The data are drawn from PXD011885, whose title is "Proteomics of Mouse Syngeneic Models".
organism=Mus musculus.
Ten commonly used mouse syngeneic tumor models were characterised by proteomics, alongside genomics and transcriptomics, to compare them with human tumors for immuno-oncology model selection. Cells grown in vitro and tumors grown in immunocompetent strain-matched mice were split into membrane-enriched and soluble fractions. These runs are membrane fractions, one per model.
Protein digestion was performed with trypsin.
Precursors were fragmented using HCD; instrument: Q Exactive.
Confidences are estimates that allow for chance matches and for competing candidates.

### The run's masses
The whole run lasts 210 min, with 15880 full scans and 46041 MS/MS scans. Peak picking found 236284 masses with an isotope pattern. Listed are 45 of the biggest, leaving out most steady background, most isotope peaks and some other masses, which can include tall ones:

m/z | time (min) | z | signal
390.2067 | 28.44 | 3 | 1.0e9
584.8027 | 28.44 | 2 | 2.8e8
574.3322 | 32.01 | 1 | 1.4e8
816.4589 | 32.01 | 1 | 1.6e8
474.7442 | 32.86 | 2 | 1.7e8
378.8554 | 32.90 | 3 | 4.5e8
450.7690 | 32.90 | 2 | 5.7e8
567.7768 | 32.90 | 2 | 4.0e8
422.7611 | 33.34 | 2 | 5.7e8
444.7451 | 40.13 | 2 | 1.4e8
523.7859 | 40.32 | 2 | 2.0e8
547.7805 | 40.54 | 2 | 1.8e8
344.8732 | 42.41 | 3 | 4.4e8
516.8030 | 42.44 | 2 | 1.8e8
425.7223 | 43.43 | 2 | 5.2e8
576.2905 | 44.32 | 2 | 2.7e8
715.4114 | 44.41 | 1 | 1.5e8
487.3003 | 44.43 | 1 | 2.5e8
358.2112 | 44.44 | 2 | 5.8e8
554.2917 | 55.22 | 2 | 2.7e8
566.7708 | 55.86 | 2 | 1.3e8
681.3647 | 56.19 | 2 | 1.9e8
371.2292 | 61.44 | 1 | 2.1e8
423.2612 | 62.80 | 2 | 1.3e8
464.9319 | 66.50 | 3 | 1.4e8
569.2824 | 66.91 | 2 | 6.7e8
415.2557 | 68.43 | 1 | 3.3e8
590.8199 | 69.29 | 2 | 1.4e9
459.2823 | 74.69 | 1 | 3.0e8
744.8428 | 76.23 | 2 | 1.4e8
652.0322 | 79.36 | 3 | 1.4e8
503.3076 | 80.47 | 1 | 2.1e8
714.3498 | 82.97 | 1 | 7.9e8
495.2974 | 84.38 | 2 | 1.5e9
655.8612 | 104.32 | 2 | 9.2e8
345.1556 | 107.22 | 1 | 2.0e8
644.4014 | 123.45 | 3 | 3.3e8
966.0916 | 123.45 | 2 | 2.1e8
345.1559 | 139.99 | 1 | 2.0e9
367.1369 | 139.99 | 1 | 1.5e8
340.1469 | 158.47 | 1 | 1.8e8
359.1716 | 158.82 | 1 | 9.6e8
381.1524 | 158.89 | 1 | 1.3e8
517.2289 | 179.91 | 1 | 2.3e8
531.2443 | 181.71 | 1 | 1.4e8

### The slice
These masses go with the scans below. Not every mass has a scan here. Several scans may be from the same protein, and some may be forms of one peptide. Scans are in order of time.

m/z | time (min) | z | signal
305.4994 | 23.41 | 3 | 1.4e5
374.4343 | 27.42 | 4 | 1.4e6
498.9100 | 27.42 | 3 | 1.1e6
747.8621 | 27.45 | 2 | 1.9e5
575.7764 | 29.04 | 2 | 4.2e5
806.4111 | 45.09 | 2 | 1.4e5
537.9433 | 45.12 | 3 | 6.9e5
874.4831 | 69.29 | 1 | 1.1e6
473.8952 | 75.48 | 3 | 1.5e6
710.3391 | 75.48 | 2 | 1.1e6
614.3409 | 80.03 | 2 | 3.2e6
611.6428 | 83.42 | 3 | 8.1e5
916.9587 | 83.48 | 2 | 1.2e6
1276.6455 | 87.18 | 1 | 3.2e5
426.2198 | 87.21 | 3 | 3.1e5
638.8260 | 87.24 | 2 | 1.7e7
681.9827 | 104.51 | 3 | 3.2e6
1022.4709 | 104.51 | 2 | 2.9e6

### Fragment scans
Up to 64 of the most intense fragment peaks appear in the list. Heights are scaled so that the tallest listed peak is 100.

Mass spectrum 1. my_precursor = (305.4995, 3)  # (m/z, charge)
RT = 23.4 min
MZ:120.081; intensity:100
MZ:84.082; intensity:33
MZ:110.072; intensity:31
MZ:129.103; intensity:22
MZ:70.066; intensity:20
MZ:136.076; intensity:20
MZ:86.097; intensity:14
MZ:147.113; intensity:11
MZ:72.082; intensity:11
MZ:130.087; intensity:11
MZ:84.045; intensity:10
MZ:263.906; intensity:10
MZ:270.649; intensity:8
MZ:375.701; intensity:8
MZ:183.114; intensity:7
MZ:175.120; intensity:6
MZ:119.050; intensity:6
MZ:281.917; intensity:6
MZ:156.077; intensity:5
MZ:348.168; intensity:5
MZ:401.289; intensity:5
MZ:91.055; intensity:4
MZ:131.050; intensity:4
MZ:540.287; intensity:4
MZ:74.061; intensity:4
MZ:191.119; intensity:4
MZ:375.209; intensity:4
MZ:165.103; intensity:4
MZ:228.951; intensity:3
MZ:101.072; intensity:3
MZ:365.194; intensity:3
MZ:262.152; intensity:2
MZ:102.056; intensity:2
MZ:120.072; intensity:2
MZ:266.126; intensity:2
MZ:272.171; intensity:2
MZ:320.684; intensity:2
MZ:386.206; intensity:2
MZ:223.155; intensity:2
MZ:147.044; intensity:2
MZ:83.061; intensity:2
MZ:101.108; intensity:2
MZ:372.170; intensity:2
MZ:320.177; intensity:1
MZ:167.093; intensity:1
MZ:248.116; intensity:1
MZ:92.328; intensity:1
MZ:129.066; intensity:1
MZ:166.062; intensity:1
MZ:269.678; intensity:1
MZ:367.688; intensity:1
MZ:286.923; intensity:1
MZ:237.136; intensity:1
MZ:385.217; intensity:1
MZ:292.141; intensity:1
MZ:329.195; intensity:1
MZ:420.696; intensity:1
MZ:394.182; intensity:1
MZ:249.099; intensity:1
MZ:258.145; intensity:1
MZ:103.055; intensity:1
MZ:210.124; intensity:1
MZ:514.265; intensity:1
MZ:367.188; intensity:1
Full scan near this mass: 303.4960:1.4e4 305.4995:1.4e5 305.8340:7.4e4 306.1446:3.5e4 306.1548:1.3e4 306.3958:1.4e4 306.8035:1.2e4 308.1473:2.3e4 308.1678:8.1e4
Potential peptides:
1) FQVHQQK, probability 60%
2) another sequence or form, probability 40%
Protein: Guanine nucleotide-exchange factor SEC12 (Preb, Q9WUQ2), if the peptide is right
Peak assignments: Imm-V 72.082, y1^2+ 74.061, Imm-Q-17 84.045, Imm-K-17 84.082, Imm-Q 101.072, Imm-K 101.108, Imm-H 110.072, Imm-F 120.081, y1-18 129.103, y1-17 130.087, y1 147.113, int. VH 237.136, y2-17 258.145, int. HQ 266.126, y4^2+ 270.649, y5^2+ 320.177, int. QVH 365.194, b3 375.209, y6-17^2+ 375.701, y3-17 386.206, int. HQQ 394.182, y4 540.287

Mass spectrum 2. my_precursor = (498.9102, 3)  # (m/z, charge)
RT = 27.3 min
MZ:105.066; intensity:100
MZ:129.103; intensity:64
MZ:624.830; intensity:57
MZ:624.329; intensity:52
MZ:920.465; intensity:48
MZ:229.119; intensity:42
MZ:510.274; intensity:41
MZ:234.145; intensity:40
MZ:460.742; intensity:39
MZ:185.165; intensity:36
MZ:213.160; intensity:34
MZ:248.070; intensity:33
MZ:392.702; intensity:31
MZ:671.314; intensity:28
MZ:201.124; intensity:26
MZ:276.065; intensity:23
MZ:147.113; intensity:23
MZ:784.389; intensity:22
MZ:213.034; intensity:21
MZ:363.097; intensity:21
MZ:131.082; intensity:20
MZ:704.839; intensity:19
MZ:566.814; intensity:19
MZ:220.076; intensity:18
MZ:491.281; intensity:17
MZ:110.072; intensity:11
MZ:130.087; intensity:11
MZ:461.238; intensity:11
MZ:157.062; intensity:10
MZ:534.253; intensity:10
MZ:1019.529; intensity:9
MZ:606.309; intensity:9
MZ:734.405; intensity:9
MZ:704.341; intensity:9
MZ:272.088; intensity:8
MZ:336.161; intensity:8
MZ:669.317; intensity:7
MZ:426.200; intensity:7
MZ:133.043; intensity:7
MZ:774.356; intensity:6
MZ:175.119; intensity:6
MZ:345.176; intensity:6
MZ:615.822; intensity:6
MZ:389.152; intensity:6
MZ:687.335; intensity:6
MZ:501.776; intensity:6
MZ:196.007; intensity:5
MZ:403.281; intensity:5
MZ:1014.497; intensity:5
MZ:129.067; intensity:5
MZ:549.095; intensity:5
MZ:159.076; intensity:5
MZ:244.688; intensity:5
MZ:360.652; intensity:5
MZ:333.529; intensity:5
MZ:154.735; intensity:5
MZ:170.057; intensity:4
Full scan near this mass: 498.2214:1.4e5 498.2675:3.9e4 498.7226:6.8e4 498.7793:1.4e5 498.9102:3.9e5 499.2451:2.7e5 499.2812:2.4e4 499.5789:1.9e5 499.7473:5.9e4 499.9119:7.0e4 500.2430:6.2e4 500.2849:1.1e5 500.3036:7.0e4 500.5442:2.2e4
Potential peptides:
1) SC(+57.02)DLVGEKDKESK, probability 99%
Protein: Cation-dependent mannose-6-phosphate receptor (M6pr, P24668)
Peak assignments: y1-18 129.103, y1-17 130.087, Imm-C(cam) 133.043, y1 147.113, a2 220.076, y2 234.145, b2 248.070, y3-18 345.176, b3 363.097, int. C(+57.02)DL 389.152, y8^2+ 460.742, y4 491.281, y9^2+ 510.274, y10^2+ 566.814, y5 606.309, y11-17^2+ 615.822, y11^2+ 624.329, y11^2+ isotope 624.830, y12^2+ 704.341, y6 734.405, y8 920.465, y9 1019.529

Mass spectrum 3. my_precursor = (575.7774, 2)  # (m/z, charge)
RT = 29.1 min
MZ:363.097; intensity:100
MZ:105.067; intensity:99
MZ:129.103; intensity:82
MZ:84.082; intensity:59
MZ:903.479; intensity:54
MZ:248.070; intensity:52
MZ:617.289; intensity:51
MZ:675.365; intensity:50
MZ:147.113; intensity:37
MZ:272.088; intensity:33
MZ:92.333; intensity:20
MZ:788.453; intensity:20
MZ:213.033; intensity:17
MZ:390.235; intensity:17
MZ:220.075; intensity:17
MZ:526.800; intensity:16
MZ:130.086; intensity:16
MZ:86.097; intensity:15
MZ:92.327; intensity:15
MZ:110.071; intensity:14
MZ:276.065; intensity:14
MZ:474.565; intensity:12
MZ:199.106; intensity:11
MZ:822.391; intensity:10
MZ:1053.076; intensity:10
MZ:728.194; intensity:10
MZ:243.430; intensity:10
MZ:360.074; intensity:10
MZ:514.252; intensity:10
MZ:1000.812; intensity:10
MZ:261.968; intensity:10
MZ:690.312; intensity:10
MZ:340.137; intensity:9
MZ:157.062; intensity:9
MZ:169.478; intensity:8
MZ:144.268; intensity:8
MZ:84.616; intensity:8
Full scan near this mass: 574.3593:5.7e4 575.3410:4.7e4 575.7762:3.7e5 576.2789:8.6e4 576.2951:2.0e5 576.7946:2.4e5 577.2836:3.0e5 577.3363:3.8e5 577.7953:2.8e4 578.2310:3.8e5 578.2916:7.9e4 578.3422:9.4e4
Relative to scan 2, the neutral mass is about 344.17 Da lighter. Recurring here: that scan's b2, b3 and y1. Moved by the same mass: scan 2's y6 to 390.235 (y3 here), y9 to 675.365 (y6 here).
Potential peptides:
1) SC(+57.02)DLVGEKDK, probability 99%
Protein: Cation-dependent mannose-6-phosphate receptor (M6pr, P24668)
Peak assignments: Imm-K-17 84.082, Imm-L/I 86.097, y1-18 129.103, y1-17 130.086, y1 147.113, a2 220.075, b2 248.070, b3 363.097, y3 390.235, y6 675.365, y7 788.453, y8 903.479

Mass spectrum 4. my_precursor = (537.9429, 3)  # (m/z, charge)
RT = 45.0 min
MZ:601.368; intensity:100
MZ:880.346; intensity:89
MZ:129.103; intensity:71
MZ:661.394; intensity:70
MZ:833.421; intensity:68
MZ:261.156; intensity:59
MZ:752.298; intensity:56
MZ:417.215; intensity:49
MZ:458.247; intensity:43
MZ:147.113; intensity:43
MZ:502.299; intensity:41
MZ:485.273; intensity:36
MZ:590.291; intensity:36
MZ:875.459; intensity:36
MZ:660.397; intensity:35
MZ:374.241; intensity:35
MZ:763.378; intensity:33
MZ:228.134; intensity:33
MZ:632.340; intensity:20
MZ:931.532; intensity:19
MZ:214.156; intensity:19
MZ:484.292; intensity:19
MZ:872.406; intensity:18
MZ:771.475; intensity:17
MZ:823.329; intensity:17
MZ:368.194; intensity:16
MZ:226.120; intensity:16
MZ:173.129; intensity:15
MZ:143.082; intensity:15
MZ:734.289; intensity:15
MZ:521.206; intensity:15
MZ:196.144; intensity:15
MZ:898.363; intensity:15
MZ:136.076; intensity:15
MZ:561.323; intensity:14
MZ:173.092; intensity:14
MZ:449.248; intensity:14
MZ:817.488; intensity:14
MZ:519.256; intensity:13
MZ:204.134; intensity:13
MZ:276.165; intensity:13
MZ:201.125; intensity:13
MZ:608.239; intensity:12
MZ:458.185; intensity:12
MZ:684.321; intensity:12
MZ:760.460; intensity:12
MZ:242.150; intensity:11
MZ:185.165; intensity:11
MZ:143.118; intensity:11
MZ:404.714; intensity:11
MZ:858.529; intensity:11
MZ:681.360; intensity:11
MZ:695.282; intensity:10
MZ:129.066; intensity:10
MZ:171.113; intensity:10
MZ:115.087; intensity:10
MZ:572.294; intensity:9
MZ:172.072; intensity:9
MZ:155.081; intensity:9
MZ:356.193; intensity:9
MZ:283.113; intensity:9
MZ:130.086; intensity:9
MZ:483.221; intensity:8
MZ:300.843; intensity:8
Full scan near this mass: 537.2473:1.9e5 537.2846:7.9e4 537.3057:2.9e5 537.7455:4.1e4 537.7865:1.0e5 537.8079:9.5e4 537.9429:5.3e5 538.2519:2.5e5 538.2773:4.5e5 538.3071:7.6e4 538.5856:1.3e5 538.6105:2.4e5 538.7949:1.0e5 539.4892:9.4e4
Potential peptides:
1) EASNHSSGAGLVQINK, probability 90%
Protein: Cation-dependent mannose-6-phosphate receptor (M6pr, P24668)
Peak assignments: y1-18 129.103, y1-17 130.086, y1 147.113, a2 173.092, int. AGL 242.150, y2 261.156, int. QIN 356.193, y3 374.241, y4-18 484.292, y4-17 485.273, y4 502.299, b5-18 521.206, y5 601.368, b6-18 608.239, b7-18 695.282, b8-18 752.298, y7 771.475, b9-18 823.329, b10 898.363

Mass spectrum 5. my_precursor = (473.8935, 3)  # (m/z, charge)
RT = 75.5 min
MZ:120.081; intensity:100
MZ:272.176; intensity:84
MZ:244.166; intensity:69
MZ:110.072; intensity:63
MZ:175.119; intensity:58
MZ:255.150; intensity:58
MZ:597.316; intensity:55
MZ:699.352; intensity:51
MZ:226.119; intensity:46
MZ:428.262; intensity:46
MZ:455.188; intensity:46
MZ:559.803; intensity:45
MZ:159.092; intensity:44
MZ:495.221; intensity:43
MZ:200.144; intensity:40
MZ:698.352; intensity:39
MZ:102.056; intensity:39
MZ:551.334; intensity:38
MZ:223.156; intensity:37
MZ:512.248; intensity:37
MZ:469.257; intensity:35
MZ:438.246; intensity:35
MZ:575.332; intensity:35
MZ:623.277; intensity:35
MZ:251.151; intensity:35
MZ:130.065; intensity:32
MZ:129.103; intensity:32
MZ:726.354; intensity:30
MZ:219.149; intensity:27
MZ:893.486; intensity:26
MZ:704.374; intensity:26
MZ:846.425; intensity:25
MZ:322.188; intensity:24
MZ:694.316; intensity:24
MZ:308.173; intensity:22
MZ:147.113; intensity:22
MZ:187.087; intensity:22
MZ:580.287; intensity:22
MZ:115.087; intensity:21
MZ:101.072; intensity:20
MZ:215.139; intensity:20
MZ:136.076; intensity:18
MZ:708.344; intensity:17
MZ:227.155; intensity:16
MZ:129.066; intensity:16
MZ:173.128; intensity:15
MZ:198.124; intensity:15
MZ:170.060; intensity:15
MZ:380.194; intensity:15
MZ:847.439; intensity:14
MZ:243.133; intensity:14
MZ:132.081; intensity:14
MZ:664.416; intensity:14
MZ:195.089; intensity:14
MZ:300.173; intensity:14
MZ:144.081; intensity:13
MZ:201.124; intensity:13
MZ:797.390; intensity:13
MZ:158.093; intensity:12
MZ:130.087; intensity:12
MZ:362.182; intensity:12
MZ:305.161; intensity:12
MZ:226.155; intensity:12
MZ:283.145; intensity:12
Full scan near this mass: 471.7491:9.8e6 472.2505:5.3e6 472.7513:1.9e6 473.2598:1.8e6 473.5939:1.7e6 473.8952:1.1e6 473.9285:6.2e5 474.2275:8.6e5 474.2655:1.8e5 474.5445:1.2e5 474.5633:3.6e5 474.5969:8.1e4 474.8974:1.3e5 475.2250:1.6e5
Potential peptides:
1) HIEDQAEQFFR, probability 99%
Protein: GPI-anchor transamidase (Pigk, Q9CXY9)
Peak assignments: Imm-Q 101.072, Imm-E 102.056, Imm-H 110.072, Imm-F 120.081, y1-17 158.093, y1 175.119, a2 223.156, b2 251.151, y2-17 305.161, y2 322.188, b3-18 362.182, b3 380.194, y3 469.257, b4 495.221, y4-17 580.287, y4 597.316, b5 623.277, b6 694.316, y5-18 708.344, y5 726.354, y6 797.390

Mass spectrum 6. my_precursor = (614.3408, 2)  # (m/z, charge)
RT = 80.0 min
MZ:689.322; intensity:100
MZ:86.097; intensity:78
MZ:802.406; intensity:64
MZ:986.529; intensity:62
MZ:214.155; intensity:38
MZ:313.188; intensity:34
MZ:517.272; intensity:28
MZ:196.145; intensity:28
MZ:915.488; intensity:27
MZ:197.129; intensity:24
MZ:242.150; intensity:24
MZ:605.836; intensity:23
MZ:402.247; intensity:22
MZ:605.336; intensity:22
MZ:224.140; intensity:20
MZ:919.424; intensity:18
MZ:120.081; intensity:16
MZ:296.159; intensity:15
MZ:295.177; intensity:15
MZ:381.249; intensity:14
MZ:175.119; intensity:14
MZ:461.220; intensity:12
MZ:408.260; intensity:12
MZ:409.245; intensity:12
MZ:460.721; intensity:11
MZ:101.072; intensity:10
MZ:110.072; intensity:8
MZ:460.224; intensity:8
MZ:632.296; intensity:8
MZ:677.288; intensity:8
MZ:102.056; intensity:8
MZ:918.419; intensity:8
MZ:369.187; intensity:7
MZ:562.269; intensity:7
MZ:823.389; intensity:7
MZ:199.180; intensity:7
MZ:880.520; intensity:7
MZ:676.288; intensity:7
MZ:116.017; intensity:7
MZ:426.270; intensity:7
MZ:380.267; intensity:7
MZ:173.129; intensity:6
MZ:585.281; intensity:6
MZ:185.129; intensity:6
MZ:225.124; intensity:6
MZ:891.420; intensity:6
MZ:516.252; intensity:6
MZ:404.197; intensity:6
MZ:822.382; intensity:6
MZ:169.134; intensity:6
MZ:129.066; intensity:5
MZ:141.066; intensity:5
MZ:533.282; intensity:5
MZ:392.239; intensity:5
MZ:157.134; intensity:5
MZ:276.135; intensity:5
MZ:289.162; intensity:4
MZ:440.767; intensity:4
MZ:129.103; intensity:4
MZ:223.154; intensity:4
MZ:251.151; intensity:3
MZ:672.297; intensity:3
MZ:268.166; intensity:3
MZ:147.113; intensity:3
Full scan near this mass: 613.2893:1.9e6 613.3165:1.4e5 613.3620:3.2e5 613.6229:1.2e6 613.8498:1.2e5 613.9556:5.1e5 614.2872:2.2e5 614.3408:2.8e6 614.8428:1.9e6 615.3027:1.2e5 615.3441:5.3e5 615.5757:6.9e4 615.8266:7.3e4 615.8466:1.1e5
Potential peptides:
1) QLALIGDDINR, probability 99%
Protein: Bcl-2 homologous antagonist/killer (Bak1, O08734)
Peak assignments: Imm-L/I 86.097, a1 101.072, int. LA-28 157.134, y1 175.119, int. LA 185.129, a2 214.155, b2-18 224.140, b2-17 225.124, b2 242.150, y2 289.162, b3-18 295.177, b3-17 296.159, b3 313.188, y3 402.247, b4-18 408.260, b4-17 409.245, b4 426.270, y4 517.272, p-18^2+ 605.336, p-18^2+ isotope 605.836, y5 632.296, y6-17 672.297, y6 689.322, y7 802.406, y8 915.488, y9 986.529

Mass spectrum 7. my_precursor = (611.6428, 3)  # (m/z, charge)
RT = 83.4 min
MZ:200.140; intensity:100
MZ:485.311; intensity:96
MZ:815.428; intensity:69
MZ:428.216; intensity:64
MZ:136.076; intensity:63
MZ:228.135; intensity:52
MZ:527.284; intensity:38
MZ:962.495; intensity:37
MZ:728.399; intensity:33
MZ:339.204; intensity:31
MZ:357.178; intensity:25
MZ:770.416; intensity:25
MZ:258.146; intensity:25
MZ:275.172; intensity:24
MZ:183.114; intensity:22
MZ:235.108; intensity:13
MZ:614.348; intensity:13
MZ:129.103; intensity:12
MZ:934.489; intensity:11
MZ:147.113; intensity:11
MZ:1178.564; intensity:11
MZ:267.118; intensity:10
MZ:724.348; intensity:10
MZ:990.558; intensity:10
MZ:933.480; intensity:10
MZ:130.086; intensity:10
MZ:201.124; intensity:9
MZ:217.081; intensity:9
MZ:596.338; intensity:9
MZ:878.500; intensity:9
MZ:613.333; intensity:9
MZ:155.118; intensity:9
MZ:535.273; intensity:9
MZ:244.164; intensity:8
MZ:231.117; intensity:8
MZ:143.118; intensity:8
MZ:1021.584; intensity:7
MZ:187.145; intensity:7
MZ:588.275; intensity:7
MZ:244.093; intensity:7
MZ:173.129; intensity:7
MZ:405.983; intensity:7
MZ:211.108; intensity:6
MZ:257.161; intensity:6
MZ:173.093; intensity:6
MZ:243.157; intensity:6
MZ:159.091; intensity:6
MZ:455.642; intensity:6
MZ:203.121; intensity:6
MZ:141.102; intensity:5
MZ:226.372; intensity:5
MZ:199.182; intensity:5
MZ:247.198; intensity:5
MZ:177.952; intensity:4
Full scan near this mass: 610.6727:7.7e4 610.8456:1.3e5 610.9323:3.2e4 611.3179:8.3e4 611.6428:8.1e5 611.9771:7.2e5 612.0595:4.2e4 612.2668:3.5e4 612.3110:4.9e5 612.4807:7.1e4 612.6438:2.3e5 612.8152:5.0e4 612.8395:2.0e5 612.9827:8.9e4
Potential peptides:
1) NLEAVQTDFSNEPLQK, probability 99%
Protein: Guanine nucleotide-exchange factor SEC12 (Preb, Q9WUQ2)
Peak assignments: y1-18 129.103, y1-17 130.086, y1 147.113, a2 200.140, b2-17 211.108, int. TD 217.081, b2 228.135, int. FS 235.108, y4^2+ 243.157, int. NE 244.093, y2-18 257.161, y2-17 258.146, y2 275.172, int. PLQ 339.204, b3 357.178, b4 428.216, y4 485.311, b5 527.284, y5-18 596.338, y5 614.348, y6 728.399, y7 815.428, y8 962.495, y10 1178.564

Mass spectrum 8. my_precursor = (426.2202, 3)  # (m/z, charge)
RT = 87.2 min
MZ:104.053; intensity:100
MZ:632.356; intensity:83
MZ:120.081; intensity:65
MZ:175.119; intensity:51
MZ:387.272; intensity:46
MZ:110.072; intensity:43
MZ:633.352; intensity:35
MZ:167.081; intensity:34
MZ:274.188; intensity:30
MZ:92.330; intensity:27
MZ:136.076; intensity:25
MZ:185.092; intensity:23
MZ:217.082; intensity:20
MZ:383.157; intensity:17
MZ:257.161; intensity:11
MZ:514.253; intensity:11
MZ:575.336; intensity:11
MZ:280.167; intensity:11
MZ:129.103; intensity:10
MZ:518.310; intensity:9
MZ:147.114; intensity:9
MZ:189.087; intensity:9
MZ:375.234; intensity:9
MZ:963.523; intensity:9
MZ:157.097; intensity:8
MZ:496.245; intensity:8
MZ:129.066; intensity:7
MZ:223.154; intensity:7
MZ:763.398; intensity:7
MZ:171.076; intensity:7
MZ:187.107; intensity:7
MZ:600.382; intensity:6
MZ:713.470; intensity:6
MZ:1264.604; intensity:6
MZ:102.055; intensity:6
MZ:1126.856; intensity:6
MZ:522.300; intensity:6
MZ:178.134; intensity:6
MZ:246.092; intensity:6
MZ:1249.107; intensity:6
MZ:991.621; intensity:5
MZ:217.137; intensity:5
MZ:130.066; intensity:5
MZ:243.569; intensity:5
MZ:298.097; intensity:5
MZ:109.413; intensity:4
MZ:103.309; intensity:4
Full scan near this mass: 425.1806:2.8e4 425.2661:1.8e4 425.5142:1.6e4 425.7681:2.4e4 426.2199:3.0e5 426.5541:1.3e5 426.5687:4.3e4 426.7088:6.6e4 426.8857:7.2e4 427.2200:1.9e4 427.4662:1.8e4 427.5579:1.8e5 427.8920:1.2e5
Potential peptides:
1) TDPSIMGGMIVR, probability 99%
Protein: ATP synthase peripheral stalk subunit OSCP, mitochondrial (Atp5po, Q9DB20)
Peak assignments: Imm-M 104.053, int. PS-28 157.097, int. PS-18 167.081, y1 175.119, int. PS 185.092, a2 189.087, b2 217.082, int. MGG 246.092, y2-17 257.161, y2 274.188, b4-18 383.157, y3 387.272, b5-18 496.245, b5 514.253, y4 518.310, y5 575.336, y6 632.356, y7 763.398, y9 963.523

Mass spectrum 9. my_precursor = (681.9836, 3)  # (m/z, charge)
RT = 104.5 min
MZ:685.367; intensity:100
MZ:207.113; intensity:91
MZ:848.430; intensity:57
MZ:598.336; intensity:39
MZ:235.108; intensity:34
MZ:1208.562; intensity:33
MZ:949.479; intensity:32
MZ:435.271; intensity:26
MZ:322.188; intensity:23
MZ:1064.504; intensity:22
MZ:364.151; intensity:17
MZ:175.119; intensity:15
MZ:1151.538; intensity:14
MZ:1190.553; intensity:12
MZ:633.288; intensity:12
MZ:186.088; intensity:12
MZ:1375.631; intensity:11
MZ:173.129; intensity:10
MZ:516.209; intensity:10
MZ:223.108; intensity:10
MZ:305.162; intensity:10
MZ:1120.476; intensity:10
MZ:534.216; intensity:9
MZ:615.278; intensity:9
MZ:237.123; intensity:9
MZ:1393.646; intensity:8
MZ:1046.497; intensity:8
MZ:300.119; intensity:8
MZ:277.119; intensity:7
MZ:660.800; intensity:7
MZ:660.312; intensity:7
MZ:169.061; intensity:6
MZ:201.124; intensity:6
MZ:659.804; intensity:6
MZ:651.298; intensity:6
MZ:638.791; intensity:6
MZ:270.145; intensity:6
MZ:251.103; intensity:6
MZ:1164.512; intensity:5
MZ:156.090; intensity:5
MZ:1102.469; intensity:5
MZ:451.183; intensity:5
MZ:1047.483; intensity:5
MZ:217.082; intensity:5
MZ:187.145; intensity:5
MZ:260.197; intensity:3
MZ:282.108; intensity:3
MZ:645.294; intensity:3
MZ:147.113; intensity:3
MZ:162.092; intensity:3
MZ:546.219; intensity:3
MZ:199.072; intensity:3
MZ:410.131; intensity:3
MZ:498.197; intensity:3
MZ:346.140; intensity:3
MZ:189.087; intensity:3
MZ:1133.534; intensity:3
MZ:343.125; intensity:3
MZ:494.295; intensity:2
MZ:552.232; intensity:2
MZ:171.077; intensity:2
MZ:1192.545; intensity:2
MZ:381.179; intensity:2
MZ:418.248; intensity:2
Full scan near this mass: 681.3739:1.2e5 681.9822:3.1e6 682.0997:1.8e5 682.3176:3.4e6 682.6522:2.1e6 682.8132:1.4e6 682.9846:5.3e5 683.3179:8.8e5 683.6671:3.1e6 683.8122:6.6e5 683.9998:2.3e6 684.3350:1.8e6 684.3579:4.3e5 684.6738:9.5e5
Potential peptides:
1) SFESTVGQGSDTYSYIFR, probability 99%
Protein: Cation-dependent mannose-6-phosphate receptor (M6pr, P24668)
Peak assignments: int. ST-18 171.077, int. TV-28 173.129, y1 175.119, int. GQ 186.088, int. ST 189.087, int. ES-18 199.072, int. TV 201.124, a2 207.113, int. ES 217.082, int. YS-28 223.108, b2 235.108, int. YS 251.103, int. FE 277.119, y2-17 305.162, y2 322.188, b3-18 346.140, b3 364.151, y3-17 418.248, y3 435.271, b4 451.183, b5-18 534.216, b5 552.232, y4 598.336, b6-18 633.288, b6 651.298, y11-18^2+ 659.804, y5 685.367, y6 848.430, y7 949.479, y8-18 1046.497, y8-17 1047.483, y8 1064.504, y9-18 1133.534, y9 1151.538, y10-18 1190.553, y10 1208.562, y12-18 1375.631, y12 1393.646

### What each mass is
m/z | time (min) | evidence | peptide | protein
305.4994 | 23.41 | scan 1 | FQVHQQK (uncertain) | Preb, if the peptide is right
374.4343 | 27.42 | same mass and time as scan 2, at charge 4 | SC(+57.02)DLVGEKDKESK | M6pr
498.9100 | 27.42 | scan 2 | SC(+57.02)DLVGEKDKESK | M6pr
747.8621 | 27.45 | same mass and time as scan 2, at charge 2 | SC(+57.02)DLVGEKDKESK | M6pr
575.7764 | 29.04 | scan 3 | SC(+57.02)DLVGEKDK | M6pr
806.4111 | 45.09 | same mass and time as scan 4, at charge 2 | EASNHSSGAGLVQINK | M6pr
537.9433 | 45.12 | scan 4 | EASNHSSGAGLVQINK | M6pr
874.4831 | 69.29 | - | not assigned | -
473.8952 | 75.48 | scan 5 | HIEDQAEQFFR | Pigk
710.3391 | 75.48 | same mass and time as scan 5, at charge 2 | HIEDQAEQFFR | Pigk
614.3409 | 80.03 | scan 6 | QLALIGDDINR | Bak1
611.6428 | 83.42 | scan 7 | NLEAVQTDFSNEPLQK | Preb
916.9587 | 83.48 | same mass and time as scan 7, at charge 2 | NLEAVQTDFSNEPLQK | Preb
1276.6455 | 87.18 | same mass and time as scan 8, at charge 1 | TDPSIMGGMIVR | Atp5po
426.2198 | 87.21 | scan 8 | TDPSIMGGMIVR | Atp5po
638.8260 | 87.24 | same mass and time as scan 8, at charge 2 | TDPSIMGGMIVR | Atp5po
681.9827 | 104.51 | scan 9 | SFESTVGQGSDTYSYIFR | M6pr
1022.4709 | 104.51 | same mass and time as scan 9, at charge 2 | SFESTVGQGSDTYSYIFR | M6pr

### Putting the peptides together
- Scans 2, 3, 4 and 9: 4 peptides of Cation-dependent mannose-6-phosphate receptor (M6pr, P24668). These scans cover residues 32-44, 60-77 and 81-96 of its 278 residues.